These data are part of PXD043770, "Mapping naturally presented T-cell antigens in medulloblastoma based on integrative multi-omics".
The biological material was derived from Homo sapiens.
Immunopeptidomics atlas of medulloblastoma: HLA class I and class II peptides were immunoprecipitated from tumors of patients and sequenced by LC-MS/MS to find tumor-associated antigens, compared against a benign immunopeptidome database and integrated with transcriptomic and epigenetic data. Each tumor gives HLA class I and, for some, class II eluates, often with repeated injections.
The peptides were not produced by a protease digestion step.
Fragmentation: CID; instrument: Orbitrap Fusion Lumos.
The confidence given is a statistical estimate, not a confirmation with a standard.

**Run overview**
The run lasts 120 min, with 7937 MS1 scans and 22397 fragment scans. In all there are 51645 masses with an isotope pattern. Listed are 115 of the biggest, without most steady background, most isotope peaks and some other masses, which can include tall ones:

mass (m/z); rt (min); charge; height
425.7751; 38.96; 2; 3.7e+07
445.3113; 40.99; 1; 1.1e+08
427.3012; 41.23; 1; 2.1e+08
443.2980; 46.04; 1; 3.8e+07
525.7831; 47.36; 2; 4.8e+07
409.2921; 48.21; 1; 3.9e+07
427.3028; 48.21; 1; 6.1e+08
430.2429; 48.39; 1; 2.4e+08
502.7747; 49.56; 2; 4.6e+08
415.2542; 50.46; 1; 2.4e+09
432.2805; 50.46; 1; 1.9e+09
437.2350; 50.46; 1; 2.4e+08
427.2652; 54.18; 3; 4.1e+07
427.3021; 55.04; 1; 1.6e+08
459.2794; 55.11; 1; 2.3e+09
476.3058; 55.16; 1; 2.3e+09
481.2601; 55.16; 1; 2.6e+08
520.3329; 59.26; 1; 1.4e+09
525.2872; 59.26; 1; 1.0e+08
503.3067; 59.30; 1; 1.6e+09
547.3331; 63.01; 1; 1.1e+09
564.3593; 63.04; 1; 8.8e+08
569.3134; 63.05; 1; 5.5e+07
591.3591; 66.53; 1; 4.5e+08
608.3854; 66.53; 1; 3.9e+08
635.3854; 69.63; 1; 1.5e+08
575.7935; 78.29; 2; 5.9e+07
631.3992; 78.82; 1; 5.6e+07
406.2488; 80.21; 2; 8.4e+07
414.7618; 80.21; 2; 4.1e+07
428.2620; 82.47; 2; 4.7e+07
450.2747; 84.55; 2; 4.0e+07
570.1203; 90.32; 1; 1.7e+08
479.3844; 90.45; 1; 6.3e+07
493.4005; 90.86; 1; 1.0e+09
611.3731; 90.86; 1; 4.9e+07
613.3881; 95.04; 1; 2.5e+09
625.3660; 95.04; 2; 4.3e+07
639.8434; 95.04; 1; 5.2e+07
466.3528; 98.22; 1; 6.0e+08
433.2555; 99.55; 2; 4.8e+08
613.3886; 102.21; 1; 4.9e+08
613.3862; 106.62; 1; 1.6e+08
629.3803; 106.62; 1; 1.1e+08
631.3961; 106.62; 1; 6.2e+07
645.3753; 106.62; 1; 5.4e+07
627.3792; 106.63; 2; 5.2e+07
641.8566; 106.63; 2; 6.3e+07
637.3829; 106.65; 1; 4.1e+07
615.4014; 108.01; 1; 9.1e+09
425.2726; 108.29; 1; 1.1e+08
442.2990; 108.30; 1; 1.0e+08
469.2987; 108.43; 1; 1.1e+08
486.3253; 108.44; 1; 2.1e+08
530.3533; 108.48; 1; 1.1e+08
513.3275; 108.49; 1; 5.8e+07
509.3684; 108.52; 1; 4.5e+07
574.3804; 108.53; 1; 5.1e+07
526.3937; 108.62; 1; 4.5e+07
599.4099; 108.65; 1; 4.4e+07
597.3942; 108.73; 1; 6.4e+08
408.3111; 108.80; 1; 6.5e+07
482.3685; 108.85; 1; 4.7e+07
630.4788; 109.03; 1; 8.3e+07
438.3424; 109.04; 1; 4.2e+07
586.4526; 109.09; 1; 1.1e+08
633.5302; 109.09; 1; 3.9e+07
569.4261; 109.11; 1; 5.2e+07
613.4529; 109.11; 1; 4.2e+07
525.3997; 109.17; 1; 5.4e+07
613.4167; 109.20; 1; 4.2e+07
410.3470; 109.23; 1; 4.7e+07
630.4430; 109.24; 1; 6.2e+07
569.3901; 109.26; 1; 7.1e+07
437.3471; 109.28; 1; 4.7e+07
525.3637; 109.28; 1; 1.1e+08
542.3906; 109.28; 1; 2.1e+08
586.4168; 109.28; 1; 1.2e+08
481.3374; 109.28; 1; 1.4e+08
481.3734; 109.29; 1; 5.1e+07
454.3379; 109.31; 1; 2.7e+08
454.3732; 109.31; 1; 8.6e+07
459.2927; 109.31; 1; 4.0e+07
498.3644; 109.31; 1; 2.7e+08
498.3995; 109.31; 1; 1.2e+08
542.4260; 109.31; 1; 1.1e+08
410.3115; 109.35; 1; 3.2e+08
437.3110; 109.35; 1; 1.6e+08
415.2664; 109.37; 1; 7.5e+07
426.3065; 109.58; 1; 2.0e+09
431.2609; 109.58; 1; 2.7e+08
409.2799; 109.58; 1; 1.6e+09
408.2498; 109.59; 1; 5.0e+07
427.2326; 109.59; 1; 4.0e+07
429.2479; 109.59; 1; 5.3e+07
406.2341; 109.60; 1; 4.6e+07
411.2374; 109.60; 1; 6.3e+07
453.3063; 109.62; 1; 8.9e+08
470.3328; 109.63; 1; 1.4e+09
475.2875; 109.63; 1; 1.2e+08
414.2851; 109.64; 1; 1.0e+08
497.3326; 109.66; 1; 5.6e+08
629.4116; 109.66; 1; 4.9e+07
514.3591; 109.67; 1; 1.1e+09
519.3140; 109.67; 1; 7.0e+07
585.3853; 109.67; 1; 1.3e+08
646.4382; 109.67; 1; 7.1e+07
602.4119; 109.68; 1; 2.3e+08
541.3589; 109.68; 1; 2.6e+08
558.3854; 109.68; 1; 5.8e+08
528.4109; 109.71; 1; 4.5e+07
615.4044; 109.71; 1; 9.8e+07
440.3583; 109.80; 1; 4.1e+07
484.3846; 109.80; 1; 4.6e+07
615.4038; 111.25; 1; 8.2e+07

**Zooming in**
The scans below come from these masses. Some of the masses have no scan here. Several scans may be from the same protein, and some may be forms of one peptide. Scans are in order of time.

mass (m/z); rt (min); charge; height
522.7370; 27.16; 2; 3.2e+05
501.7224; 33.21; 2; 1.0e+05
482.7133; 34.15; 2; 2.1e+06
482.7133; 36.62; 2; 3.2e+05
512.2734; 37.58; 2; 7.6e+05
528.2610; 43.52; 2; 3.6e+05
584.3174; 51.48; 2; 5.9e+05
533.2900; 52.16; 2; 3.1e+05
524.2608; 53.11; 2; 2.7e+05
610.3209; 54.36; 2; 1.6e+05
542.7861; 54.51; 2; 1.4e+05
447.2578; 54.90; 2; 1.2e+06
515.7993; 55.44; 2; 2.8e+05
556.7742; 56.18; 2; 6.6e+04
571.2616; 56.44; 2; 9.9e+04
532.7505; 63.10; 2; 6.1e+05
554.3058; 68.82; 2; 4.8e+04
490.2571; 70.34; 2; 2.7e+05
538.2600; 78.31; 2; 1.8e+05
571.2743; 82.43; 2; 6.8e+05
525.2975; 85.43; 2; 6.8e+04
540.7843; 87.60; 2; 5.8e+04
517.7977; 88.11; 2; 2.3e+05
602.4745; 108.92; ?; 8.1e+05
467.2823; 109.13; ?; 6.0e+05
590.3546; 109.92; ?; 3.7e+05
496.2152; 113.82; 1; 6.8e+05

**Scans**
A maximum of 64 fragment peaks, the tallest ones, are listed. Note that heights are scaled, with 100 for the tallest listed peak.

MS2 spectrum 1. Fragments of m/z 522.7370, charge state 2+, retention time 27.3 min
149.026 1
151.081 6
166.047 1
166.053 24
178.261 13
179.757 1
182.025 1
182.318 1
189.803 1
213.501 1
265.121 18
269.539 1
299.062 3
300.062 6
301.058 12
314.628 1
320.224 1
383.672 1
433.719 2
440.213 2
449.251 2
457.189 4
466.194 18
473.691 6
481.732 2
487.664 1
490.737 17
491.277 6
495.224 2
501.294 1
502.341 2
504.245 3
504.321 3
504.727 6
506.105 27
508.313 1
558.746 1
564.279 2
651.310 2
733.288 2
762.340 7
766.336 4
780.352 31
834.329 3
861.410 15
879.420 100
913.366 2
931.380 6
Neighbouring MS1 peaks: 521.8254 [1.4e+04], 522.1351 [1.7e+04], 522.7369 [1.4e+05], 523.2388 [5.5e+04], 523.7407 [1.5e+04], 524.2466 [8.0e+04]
Peptide: IPTHDSEVM[+15.9949] (high, 99%)
Fragment annotation: 879.420 b(8), 780.352 b(7), 166.053 y(1), 265.121 y(2), 466.194 y(8)++, 490.737 prec-CH4SO++, 861.410 b(8)-H2O, 762.340 b(7)-H2O, 931.380 y(8), 457.189 y(8)-H2O++, 834.329 y(7), 449.251 b(4), 651.310 b(6), 564.279 b(5), 913.366 y(8)-H2O, 733.288 y(6), 440.213 b(8)++

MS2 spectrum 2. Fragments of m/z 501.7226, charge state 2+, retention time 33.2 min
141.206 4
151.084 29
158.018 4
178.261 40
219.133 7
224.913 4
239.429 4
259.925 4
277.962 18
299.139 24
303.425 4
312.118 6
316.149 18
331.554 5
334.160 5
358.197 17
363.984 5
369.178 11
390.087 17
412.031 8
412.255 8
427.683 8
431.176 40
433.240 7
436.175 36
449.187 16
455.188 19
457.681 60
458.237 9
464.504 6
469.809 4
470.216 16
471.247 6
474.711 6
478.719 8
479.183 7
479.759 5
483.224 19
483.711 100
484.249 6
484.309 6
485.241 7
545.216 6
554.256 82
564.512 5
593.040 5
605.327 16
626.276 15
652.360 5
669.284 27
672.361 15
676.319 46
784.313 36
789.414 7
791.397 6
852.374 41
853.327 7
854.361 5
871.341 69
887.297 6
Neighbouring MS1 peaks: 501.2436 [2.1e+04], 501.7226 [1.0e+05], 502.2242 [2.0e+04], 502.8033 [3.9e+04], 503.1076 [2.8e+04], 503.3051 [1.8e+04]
Peptide: HSTEVDDSL (high, 98%)
Fragment annotation: 554.256 b(5), 871.341 b(8), 431.176 y(4)-H2O, 784.313 b(7), 436.175 b(8)++, 669.284 b(6), 455.188 b(4), 316.149 y(3)-H2O, 449.187 y(4), 853.327 b(8)-H2O, 219.133 y(2), 334.160 y(3)

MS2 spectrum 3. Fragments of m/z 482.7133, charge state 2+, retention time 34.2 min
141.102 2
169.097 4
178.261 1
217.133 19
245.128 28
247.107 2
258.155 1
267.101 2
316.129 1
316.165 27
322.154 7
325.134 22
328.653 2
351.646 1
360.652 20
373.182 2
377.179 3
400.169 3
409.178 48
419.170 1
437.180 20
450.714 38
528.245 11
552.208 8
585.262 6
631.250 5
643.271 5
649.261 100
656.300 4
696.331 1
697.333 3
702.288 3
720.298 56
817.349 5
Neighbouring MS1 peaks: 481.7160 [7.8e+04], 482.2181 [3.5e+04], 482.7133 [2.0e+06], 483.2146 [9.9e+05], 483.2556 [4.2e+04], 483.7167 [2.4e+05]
Peptide: FPAPDDRM[+15.9949] (high, 99%)
Fragment annotation: 649.261 y(5), 720.298 y(6), 409.178 y(7)++, 450.714 prec-CH4SO++, 245.128 b(2), 316.165 b(3), 325.134 y(5)++, 437.180 y(3), 360.652 y(6)++, 217.133 a(2), 528.245 b(5), 552.208 y(4), 322.154 y(2), 585.262 y(5)-CH4SO, 643.271 b(6), 817.349 y(7), 631.250 y(5)-H2O, 169.097 PA internal, 656.300 y(6)-CH4SO, 702.288 y(6)-H2O, 377.179 y(7)-CH4SO++, 400.169 y(7)-H2O++, 373.182 y(3)-CH4SO, 141.102 PA-CO internal, 328.653 y(6)-CH4SO++, 258.155 y(2)-CH4SO, 351.646 y(6)-H2O++, 419.170 y(3)-H2O, 316.129 y(5)-H2O++

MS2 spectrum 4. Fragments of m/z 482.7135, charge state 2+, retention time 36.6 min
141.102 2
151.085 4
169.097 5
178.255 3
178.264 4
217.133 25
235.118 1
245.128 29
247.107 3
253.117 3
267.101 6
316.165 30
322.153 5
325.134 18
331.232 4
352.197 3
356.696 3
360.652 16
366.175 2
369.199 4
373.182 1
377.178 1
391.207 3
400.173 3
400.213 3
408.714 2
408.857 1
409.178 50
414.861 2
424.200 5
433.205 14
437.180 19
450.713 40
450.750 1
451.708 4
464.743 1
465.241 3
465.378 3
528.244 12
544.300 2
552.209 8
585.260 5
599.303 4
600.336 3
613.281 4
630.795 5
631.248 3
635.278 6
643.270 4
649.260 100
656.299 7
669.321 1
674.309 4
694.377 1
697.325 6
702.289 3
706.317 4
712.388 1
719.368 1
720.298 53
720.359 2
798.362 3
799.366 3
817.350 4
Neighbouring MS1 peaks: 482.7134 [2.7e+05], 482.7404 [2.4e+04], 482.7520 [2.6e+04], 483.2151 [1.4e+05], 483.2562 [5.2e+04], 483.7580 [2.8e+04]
Same precursor as scan 3, but 2 min later. Recurring here: scan 3's y(3), y(4), y(5), y(5)++, y(6), y(6)++, y(7) and y(7)++.
Peptide: FPAPDDRM[+15.9949] (high, 99%)
Fragment annotation: 649.260 y(5), 720.298 y(6), 409.178 y(7)++, 450.713 prec-CH4SO++, 316.165 b(3), 245.128 b(2), 217.133 a(2), 437.180 y(3), 325.134 y(5)++, 360.652 y(6)++, 528.244 b(5), 552.209 y(4), 656.299 y(6)-CH4SO, 169.097 PA internal, 585.260 y(5)-CH4SO, 322.153 y(2), 643.270 b(6), 817.350 y(7), 702.289 y(6)-H2O, 799.366 b(7), 631.248 y(5)-H2O, 400.173 y(7)-H2O++, 141.102 PA-CO internal, 377.178 y(7)-CH4SO++, 373.182 y(3)-CH4SO

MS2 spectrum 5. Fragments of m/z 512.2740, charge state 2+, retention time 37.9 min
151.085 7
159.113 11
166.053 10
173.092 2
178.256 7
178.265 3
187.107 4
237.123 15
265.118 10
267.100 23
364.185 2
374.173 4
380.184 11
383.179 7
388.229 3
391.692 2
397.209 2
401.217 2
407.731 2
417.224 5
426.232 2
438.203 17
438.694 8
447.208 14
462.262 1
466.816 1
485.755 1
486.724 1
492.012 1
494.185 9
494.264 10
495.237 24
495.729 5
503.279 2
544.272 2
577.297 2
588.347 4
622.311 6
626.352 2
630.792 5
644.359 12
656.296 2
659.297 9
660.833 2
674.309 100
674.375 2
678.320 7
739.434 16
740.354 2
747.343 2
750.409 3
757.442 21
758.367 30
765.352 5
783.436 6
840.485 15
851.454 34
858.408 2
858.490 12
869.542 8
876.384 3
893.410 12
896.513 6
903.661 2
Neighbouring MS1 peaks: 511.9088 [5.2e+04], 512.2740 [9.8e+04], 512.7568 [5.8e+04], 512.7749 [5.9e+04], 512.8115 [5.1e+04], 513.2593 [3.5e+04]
Peptide: TATKIEITM[+15.9949] (high, 99%)
Fragment annotation: 851.454 y(7), 267.100 y(2), 757.442 b(7), 739.434 b(7)-H2O, 840.485 b(8)-H2O, 858.490 b(8), 644.359 b(6), 380.184 y(3), 166.053 y(1), 622.311 y(5), 417.224 y(7)-H2O++, 750.409 y(6), 173.092 b(2), 426.232 y(7)++, 626.352 b(6)-H2O
Further peaks fit a co-eluting peptide: TYVDSSHTI, charge 2, m/z 511.74; its peaks: 265.118 b(2), 364.185 b(3), 544.272 y(5), 659.297 y(6), 758.367 y(7)

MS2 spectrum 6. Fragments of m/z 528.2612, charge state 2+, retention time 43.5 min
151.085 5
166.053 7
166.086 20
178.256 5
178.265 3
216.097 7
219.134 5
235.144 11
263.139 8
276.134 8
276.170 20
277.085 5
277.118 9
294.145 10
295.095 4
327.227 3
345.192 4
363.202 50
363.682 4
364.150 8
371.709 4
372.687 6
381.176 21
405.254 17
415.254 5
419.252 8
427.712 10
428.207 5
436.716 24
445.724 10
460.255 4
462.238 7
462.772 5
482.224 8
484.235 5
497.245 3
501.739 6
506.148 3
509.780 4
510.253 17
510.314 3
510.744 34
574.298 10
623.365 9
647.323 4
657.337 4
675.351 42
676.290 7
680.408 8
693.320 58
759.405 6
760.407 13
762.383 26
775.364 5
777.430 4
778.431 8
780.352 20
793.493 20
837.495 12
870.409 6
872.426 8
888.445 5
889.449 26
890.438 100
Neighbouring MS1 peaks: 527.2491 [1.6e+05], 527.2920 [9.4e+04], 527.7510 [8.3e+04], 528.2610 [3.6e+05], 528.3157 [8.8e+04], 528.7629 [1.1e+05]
Peptide: KFSPNTSQF (high, 99%)
Fragment annotation: 890.438 b(8), 693.320 y(6), 363.202 b(3), 675.351 b(6), 762.383 b(7), 436.716 b(8)-H2O++, 381.176 y(3), 166.086 y(1), 276.170 b(2), 780.352 y(7), 445.724 b(8)++, 294.145 y(2), 574.298 b(5), 277.118 y(2)-NH3, 276.134 y(2)-H2O, 482.224 y(4), 872.426 b(8)-H2O, 364.150 y(3)-NH3, 676.290 y(6)-NH3, 216.097 NT internal, 372.687 b(7)-H2O++, 345.192 b(3)-H2O, 657.337 b(6)-H2O, 460.255 b(4)
Further peaks fit a co-eluting peptide: VYIKHPVSL, charge 2, m/z 528.31; its peaks: 219.134 y(2), 263.139 b(2), 415.254 y(4), 680.408 y(6), 793.493 y(7), 837.495 b(7)

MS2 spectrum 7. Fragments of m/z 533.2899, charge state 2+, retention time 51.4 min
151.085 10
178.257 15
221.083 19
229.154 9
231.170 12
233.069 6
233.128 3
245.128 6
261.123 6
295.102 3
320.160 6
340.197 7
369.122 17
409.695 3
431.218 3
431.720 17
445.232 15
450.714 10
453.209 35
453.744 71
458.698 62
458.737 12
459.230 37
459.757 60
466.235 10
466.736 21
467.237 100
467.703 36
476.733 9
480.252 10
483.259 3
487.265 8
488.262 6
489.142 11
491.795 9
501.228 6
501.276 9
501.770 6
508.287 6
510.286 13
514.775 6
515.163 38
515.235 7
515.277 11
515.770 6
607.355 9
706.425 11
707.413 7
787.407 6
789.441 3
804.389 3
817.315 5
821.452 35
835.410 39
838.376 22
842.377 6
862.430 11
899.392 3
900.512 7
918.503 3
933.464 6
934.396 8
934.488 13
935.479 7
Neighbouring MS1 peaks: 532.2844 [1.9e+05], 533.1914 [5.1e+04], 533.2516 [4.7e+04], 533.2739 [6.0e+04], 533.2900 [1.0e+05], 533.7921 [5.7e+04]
Peptide: FPNKQGYVL (high, 99%)
Fragment annotation: 459.757 y(8)++, 835.410 b(7), 459.230 b(8)-NH3++, 821.452 y(7), 934.488 b(8), 231.170 y(2), 458.737 b(8)-H2O++, 487.265 b(4), 340.197 PNK internal, 707.413 y(6), 245.128 b(2), 320.160 GYV internal, 409.695 b(7)-NH3++, 918.503 y(8)

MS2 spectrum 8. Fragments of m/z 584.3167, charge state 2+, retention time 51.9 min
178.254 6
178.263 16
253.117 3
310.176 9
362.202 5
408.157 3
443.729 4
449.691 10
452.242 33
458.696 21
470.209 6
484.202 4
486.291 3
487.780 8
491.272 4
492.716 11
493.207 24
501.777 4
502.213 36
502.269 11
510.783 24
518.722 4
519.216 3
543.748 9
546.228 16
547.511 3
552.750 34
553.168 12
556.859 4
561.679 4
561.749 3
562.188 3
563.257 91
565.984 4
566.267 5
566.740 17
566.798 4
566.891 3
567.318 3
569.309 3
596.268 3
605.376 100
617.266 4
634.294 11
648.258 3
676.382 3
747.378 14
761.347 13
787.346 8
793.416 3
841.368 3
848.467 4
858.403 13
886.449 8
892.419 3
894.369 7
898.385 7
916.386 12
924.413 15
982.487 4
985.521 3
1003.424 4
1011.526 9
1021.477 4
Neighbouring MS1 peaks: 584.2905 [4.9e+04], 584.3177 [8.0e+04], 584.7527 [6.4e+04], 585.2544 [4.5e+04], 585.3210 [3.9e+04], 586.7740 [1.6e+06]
Peptide: RYQDAIRVF (high, 99%)
Fragment annotation: 605.376 y(5), 563.257 b(4), 452.242 b(7)++, 546.228 b(4)-NH3, 747.378 b(6), 634.294 b(5), 1011.526 y(8), 886.449 b(7)-NH3, 501.777 b(8)++, 443.729 b(7)-NH3++, 848.467 y(7), 617.266 b(5)-NH3, 985.521 b(8)-NH3

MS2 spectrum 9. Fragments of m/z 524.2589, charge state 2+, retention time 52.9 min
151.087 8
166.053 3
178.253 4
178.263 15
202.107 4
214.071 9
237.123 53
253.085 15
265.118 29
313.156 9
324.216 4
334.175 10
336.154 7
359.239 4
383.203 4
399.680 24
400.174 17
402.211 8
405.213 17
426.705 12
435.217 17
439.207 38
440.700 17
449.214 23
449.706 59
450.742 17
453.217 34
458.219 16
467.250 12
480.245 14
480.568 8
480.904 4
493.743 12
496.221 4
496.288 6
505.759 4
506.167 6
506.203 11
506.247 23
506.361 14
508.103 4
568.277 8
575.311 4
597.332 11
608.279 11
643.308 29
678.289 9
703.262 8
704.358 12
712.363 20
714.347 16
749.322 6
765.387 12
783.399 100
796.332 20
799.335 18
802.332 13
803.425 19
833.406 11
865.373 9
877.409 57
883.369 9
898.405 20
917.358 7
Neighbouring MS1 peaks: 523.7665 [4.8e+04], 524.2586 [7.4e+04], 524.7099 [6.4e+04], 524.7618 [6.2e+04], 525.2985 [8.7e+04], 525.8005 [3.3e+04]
Peptide: TYADTLNHL (high, 99%)
Fragment annotation: 783.399 y(7), 449.706 b(8)-H2O++, 237.123 a(2), 265.118 b(2), 898.405 b(8)-H2O, 712.363 y(6), 765.387 y(7)-H2O, 597.332 y(5), 336.154 b(3), 496.288 y(4), 383.203 y(3)
Further peaks fit a co-eluting peptide: GIYAYGFEK, charge 2, m/z 524.26; its peaks: 334.175 b(3), 405.213 b(4), 480.245 y(4), 568.277 b(5), 643.308 y(5), 714.347 y(6), 877.409 y(7)

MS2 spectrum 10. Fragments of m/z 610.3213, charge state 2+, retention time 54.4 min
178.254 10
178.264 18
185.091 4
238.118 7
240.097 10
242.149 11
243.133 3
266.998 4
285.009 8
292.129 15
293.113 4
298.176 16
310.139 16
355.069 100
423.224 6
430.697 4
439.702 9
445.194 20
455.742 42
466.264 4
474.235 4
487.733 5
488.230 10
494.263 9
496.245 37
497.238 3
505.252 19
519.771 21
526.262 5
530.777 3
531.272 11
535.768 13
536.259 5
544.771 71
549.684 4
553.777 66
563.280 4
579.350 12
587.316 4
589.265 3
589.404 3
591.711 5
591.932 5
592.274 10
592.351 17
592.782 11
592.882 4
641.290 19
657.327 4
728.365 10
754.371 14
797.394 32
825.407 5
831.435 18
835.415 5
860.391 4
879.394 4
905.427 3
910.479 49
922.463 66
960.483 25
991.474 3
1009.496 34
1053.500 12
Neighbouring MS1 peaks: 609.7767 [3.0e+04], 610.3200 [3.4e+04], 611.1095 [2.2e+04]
Peptide: LPSPAIDHEQL (high, 99%)
Fragment annotation: 544.771 b(10)++, 922.463 y(8), 553.777 y(10)++, 496.245 y(9)-H2O++, 1009.496 y(9), 960.483 b(9), 641.290 y(5), 505.252 y(9)++, 831.435 b(8), 298.176 b(3), 754.371 y(6), 535.768 b(10)-H2O++, 579.350 b(6), 242.149 y(2)-H2O, 536.259 b(10)-NH3++, 825.407 y(7), 526.262 y(4), 466.264 b(5), 185.091 PS internal, 243.133 y(2)-NH3

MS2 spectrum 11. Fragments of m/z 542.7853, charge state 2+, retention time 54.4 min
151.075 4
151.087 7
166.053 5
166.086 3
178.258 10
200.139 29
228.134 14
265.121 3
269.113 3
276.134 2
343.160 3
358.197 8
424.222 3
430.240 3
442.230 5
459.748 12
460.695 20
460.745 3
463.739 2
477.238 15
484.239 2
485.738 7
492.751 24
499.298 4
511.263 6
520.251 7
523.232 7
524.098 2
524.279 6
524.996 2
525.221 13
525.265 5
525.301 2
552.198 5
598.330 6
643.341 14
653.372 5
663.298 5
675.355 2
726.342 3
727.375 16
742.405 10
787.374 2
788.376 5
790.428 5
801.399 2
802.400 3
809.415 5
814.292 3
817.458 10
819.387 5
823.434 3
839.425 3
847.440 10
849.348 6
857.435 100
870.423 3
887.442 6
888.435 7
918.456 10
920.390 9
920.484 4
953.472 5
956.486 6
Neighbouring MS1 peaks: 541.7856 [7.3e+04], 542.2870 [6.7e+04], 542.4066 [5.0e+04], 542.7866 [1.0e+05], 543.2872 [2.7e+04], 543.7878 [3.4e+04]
Peptide: NIDVREPEL (high, 99%)
Fragment annotation: 857.435 y(7), 200.139 a(2), 727.375 b(6), 477.238 b(8)++, 643.341 y(5), 228.134 b(2), 742.405 y(6), 358.197 y(3), 598.330 b(5), 442.230 b(4), 953.472 b(8), 424.222 b(4)-H2O, 839.425 y(7)-H2O, 343.160 b(3)

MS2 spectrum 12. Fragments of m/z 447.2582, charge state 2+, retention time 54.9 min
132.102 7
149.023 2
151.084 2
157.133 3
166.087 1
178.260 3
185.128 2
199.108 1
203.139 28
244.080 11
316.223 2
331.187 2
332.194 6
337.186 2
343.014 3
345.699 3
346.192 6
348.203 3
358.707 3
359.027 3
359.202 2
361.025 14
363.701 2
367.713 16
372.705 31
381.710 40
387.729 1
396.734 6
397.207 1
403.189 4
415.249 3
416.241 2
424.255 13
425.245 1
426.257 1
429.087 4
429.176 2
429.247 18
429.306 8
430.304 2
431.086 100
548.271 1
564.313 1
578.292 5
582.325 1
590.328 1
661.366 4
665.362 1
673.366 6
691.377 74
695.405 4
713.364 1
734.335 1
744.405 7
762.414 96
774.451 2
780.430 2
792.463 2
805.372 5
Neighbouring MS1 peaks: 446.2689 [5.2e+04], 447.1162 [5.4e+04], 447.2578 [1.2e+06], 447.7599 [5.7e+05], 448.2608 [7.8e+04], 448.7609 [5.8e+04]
Peptide: TPLHEIAL (high, 99%)
Fragment annotation: 762.414 b(7), 691.377 b(6), 381.710 b(7)++, 372.705 b(7)-H2O++, 203.139 y(2), 132.102 y(1), 744.405 b(7)-H2O, 396.734 y(7)++, 346.192 b(6)++, 673.366 b(6)-H2O, 578.292 b(5), 661.366 PLHEIA internal, 695.405 y(6), 348.203 PLH internal, 774.451 y(7)-H2O, 337.186 b(6)-H2O++, 185.128 y(2)-H2O, 316.223 y(3), 792.463 y(7), 582.325 y(5), 590.328 PLHEI internal, 199.108 b(2), 387.729 y(7)-H2O++, 564.313 y(5)-H2O

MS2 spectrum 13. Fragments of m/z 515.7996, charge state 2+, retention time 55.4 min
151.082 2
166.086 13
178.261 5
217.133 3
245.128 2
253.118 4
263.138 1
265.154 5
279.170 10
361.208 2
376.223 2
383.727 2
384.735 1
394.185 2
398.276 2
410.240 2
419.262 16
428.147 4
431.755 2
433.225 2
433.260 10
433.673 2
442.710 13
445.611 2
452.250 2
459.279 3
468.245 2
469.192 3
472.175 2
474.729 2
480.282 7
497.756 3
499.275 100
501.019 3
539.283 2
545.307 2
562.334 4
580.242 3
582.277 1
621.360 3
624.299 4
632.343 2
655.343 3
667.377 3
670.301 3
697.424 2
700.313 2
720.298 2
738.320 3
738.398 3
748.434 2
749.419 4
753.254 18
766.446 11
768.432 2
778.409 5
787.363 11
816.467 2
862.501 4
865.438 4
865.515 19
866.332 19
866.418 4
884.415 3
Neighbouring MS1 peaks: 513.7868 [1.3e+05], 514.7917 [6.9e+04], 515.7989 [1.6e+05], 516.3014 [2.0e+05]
Peptide: APLQEKVVF (high, 99%)
Fragment annotation: 865.515 b(8), 166.086 y(1), 766.446 b(7), 433.260 b(8)++, 480.282 y(8)++, 265.154 y(2), 749.419 y(6), 862.501 y(7), 621.360 y(5), 667.377 b(6), 431.755 y(7)++, 539.283 b(5), 383.727 b(7)++, 468.245 PLQE internal, 748.434 b(7)-H2O, 410.240 b(4)
Further peaks fit a co-eluting peptide: FPYGDASKF, charge 2, m/z 516.24; its peaks: 245.128 b(2), 452.250 y(4), 580.242 b(5), 624.299 y(6), 787.363 y(7), 884.415 y(8)

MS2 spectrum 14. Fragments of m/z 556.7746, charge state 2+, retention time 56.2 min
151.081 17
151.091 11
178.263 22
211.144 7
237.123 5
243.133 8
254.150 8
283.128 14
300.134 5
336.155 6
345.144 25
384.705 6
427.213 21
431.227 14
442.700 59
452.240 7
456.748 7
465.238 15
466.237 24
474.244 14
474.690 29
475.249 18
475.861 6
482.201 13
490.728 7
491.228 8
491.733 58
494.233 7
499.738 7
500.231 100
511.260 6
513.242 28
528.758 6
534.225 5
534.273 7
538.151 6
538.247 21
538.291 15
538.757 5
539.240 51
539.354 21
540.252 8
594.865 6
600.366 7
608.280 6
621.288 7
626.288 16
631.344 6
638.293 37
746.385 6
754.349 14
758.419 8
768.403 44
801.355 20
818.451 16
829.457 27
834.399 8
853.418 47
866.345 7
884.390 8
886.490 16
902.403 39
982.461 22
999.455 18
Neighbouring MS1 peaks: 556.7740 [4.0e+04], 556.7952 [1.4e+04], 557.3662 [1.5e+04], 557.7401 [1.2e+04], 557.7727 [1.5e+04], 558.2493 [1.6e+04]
Peptide: LPTYGVHYY (high, 99%)
Fragment annotation: 500.231 y(8)++, 442.700 y(7)-H2O++, 768.403 b(7), 902.403 y(7), 638.293 y(5), 345.144 y(2), 466.237 b(8)++, 801.355 y(6), 999.455 y(8), 482.201 y(3), 884.390 y(7)-H2O, 491.228 y(8)-H2O++, 211.144 b(2), 384.705 b(7)++, 631.344 b(6)

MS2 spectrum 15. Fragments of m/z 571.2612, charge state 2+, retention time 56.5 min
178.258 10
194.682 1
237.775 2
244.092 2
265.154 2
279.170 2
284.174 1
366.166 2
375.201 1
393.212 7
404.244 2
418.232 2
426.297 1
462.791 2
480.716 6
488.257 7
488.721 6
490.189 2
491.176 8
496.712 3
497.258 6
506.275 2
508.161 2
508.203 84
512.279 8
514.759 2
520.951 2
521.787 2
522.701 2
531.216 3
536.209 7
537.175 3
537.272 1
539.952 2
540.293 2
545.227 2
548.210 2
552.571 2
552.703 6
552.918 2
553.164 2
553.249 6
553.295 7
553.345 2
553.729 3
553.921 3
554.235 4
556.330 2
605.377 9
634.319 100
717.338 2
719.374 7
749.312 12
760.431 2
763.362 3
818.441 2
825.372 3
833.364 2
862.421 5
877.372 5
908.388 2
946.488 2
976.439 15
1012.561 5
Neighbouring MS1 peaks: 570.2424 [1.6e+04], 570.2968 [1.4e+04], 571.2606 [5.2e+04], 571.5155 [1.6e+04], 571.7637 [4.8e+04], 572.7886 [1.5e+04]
Peptide: TYNEPGSQVF (high, 99%)
Fragment annotation: 634.319 y(6), 508.203 b(4), 976.439 b(9), 749.312 b(7), 491.176 b(4)-NH3, 393.212 y(3), 877.372 b(8), 763.362 y(7), 265.154 y(2), 244.092 NE internal, 490.189 b(4)-H2O, 537.272 y(5), 375.201 y(3)-H2O

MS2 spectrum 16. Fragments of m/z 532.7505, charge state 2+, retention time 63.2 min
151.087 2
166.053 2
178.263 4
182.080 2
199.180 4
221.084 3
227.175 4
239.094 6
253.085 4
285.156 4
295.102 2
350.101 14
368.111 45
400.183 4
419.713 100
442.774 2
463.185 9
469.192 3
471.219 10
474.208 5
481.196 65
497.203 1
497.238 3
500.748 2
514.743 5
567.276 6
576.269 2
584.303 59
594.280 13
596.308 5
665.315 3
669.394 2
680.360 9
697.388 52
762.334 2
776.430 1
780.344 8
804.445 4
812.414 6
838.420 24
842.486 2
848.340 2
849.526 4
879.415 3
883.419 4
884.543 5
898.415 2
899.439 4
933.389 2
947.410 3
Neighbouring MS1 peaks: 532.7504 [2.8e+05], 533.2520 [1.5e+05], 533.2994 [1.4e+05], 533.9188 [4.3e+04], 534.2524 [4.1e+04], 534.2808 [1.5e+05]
Peptide: NAVDALIDSM[+15.9949] (high, 99%)
Fragment annotation: 481.196 y(4), 584.303 b(6), 697.388 b(7), 368.111 y(3), 350.101 y(3)-H2O, 594.280 y(5), 471.219 b(5), 463.185 y(4)-H2O, 680.360 b(7)-NH3, 780.344 y(7), 812.414 b(8), 567.276 b(6)-NH3, 253.085 y(2), 199.180 LI-CO internal, 285.156 b(3), 227.175 LI internal, 899.439 b(9), 400.183 b(4), 665.315 y(6), 879.415 y(8), 166.053 y(1), 500.748 prec-CH4SO++, 762.334 y(7)-H2O, 576.269 y(5)-H2O, 669.394 a(7)

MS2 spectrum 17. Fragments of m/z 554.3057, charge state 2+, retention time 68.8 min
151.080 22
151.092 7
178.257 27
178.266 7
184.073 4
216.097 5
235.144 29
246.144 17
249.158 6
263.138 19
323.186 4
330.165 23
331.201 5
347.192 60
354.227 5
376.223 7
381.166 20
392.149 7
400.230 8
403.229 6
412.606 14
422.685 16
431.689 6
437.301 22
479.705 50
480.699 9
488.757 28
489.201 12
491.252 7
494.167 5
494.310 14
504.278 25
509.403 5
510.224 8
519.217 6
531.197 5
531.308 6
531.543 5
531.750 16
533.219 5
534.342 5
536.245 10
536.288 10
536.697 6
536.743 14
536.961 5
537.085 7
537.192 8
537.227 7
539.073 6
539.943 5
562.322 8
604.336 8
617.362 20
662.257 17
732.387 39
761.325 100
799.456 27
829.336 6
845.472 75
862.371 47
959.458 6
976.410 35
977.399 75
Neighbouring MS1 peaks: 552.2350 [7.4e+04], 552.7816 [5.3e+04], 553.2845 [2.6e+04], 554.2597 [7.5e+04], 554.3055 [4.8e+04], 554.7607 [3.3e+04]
Peptide: VYLDITDRL (high, 99%)
Fragment annotation: 845.472 y(7), 732.387 y(6), 235.144 a(2), 488.757 b(8)++, 504.278 y(4), 330.165 DIT internal, 617.362 y(5), 263.138 b(2), 604.336 b(5), 376.223 b(3), 491.252 b(4), 403.229 y(3)
Further peaks fit a co-eluting peptide: HFDDFVTNL, charge 2, m/z 554.26; its peaks: 246.144 y(2), 347.192 y(3), 662.257 b(5), 761.325 b(6), 862.371 b(7), 976.410 b(8)

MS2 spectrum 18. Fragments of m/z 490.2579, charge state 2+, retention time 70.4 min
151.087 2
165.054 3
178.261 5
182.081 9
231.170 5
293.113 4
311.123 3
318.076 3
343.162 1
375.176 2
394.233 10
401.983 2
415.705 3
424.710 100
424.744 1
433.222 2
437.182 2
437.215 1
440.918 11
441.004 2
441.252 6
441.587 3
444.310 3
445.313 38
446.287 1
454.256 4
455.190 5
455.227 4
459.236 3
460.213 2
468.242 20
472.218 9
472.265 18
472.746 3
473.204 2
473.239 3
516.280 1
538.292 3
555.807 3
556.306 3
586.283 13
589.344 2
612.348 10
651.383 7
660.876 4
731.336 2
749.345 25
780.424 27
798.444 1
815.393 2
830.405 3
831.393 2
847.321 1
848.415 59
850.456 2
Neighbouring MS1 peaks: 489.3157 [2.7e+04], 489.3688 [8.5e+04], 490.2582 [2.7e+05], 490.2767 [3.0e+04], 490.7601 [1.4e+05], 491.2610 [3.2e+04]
Peptide: QVDVGSYVL (high, 99%)
Fragment annotation: 848.415 b(8), 749.345 b(7), 586.283 b(6), 394.233 y(3), 231.170 y(2), 830.405 b(8)-H2O, 538.292 y(5), 831.393 b(8)-NH3, 731.336 b(7)-H2O, 343.162 b(3)

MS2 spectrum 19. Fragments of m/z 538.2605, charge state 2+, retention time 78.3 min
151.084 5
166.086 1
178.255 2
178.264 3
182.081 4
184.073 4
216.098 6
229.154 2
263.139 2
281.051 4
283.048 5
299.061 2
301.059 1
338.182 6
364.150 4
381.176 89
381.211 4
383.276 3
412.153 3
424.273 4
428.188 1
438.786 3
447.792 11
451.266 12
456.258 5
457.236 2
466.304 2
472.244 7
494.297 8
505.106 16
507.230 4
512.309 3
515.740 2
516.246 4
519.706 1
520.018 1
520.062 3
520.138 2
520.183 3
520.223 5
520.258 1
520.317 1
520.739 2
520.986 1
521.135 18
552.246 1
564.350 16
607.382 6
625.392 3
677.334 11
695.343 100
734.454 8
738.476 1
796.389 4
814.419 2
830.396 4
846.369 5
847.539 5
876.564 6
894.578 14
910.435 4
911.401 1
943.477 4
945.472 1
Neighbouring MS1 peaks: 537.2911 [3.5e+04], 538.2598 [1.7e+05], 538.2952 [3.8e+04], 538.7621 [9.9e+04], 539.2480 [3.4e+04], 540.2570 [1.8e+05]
Peptide: M[+15.9949]YTLGITNF (fairly high, 95%)
Fragment annotation: 695.343 b(6), 381.176 y(3), 677.334 b(6)-H2O, 216.098 TN internal, 364.150 y(3)-NH3, 796.389 b(7), 910.435 b(8), 507.230 b(4)-H2O, 412.153 b(3), 166.086 y(1)
Further peaks fit a co-eluting peptide: EVLGLILRY, charge 2, m/z 538.33; its peaks: 182.081 y(1), 338.182 y(2), 451.266 y(3), 512.309 b(5), 564.350 y(4), 625.392 b(6), 734.454 y(6), 738.476 b(7), 847.539 y(7), 894.578 b(8)

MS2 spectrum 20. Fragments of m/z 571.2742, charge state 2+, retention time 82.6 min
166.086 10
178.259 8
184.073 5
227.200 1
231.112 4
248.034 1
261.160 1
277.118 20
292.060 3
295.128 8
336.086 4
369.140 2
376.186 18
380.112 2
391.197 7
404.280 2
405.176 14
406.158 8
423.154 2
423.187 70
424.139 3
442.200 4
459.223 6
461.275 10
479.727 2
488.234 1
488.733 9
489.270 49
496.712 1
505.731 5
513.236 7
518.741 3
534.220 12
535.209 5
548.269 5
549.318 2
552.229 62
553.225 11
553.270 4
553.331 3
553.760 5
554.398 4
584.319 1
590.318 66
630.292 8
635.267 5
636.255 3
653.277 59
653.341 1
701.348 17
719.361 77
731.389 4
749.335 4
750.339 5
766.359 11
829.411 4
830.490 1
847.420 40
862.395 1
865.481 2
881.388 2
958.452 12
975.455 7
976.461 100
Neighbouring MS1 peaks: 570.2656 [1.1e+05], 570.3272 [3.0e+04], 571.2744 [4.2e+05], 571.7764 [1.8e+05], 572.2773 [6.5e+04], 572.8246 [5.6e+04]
Peptide: FLDLTEQEF (high, 99%)
Fragment annotation: 976.461 b(8), 719.361 b(6), 423.187 y(3), 590.318 b(5), 552.229 y(4), 653.277 y(5), 489.270 b(4), 847.420 b(7), 277.118 y(2)-H2O, 376.186 b(3), 701.348 b(6)-H2O, 405.176 y(3)-H2O, 534.220 y(4)-H2O, 958.452 b(8)-H2O, 766.359 y(6), 166.086 y(1), 461.275 a(4), 406.158 y(3)-NH3, 295.128 y(2), 635.267 y(5)-H2O, 829.411 b(7)-H2O, 749.335 y(6)-NH3, 636.255 y(5)-NH3, 881.388 y(7), 261.160 b(2)

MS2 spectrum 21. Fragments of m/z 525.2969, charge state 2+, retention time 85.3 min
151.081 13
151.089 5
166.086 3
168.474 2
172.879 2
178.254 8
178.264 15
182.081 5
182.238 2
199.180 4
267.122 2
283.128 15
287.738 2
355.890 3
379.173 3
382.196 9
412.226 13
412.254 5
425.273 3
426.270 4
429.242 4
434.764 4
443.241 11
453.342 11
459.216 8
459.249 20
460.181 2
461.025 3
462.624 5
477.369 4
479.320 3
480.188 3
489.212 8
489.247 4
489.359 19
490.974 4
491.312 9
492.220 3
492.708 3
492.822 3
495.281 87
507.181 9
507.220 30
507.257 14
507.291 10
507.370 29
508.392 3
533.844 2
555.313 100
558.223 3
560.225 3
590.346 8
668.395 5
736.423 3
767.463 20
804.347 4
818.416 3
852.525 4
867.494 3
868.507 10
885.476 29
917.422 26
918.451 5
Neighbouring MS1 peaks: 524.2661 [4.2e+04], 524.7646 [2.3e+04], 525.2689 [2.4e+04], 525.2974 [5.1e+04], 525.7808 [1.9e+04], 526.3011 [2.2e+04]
Peptide: EALAGLLVTY (high, 99%)
Fragment annotation: 555.313 b(6), 495.281 y(4), 767.463 b(8), 283.128 y(2), 868.507 b(9), 382.196 y(3), 668.395 b(7), 182.081 y(1), 736.423 y(7)

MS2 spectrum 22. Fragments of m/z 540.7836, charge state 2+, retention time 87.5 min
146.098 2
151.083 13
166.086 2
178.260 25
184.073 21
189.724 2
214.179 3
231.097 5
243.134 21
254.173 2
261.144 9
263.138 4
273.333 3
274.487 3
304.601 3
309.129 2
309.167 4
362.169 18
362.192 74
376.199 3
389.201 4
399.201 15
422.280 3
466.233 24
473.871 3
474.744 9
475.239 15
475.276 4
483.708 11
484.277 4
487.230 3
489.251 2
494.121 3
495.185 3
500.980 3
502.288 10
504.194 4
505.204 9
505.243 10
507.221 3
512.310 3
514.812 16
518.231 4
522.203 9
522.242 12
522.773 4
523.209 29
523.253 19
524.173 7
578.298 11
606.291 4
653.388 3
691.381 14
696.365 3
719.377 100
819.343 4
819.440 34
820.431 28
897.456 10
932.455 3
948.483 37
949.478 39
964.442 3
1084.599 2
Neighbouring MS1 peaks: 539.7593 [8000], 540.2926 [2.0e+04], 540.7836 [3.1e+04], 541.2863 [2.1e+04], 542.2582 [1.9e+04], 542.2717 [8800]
Peptide: PYTPFLTEL (high, 99%)
Fragment annotation: 719.377 b(6), 362.192 y(3), 949.478 b(8), 820.431 b(7), 243.134 y(2)-H2O, 362.169 b(3), 691.381 a(6), 578.298 a(5), 261.144 y(2), 475.276 y(4), 606.291 b(5)

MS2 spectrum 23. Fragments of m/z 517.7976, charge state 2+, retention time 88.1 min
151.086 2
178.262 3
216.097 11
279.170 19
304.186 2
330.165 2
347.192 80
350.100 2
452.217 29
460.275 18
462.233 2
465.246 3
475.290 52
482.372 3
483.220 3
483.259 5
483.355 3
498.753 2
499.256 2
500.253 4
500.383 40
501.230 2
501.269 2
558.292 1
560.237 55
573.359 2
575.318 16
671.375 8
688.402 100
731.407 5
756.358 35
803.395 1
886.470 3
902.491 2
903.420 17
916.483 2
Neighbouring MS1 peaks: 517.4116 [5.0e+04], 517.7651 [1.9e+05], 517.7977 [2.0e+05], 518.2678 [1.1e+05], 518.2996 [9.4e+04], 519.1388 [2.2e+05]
Peptide: AYLNLISQL (medium, 75%); or VSAGFLLSQL (very low, 15%)
Different peptides fit this precursor.
Fragment annotation (best match): 688.402 b(6), 347.192 y(3), 460.275 y(4), 575.318 b(5), 216.097 SQ internal, 671.375 b(6)-NH3, 886.470 b(8)-NH3, 330.165 y(3)-NH3, 573.359 y(5), 462.233 b(4), 558.292 b(5)-NH3
Further peaks fit a co-eluting peptide: SM[+15.9949]DPLPVFL, charge 2, m/z 517.77; its peaks: 279.170 y(2), 350.100 b(3), 475.290 y(4), 560.237 b(5), 756.358 b(7), 903.420 b(8)

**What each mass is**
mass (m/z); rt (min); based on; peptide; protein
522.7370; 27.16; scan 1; IPTHDSEVM[+15.9949]; MAP1B
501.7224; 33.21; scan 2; HSTEVDDSL; MAP1B
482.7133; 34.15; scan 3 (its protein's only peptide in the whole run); FPAPDDRM[+15.9949]; IGFBPL1 (rests on one peptide)
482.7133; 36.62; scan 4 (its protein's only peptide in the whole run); FPAPDDRM[+15.9949]; IGFBPL1 (rests on one peptide)
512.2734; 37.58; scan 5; TATKIEITM[+15.9949]; CHORDC1
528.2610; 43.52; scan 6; KFSPNTSQF; BUB3
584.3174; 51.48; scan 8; RYQDAIRVF; EIF3L
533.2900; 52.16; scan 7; FPNKQGYVL; BUB3
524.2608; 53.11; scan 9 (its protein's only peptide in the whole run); TYADTLNHL; NBAS (rests on one peptide)
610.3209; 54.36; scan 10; LPSPAIDHEQL; MACF1
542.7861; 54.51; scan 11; NIDVREPEL; RANBP2
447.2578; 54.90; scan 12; TPLHEIAL; DHX9
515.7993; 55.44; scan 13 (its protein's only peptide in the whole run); APLQEKVVF; ADIPOR1 (or a close relative) (rests on one peptide)
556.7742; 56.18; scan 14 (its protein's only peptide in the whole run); LPTYGVHYY; FRMD4A (or a close relative) (rests on one peptide)
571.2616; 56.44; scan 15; TYNEPGSQVF; PBRM1
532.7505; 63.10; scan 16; NAVDALIDSM[+15.9949]; XRCC5
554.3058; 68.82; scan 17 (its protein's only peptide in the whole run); VYLDITDRL; CDC14B (rests on one peptide)
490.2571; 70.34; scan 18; QVDVGSYVL; PIK3C2A
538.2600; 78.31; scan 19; M[+15.9949]YTLGITNF; ARPC3
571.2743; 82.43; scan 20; FLDLTEQEF; EIF3L
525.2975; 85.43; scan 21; EALAGLLVTY; MACF1
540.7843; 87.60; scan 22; PYTPFLTEL; IARS1
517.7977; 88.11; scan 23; AYLNLISQL (uncertain); EFR3B, if the peptide is right
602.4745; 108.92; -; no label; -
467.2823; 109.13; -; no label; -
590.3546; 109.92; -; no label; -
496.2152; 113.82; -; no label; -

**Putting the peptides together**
- Scans 1 and 2: 2 peptides of Microtubule-associated protein 1B (MAP1B, P46821). These scans cover residues 1582-1590 and 2421-2429 of its 2468 residues.
- Scans 6 and 7: 2 peptides of Mitotic checkpoint protein BUB3 (BUB3, O43684). These scans cover residues 21-29 and 188-196 of its 328 residues.
- Scans 8 and 20: 2 peptides of Eukaryotic translation initiation factor 3 subunit L (EIF3L, Q9Y262). These scans cover residues 328-336 and 478-486 of its 564 residues.
- Scans 10 and 21: 2 peptides of Microtubule-actin cross-linking factor 1, isoforms 1/2/3/4/5 (MACF1, Q9UPN3). These scans cover residues 4529-4538 and 5806-5816 of its 7388 residues.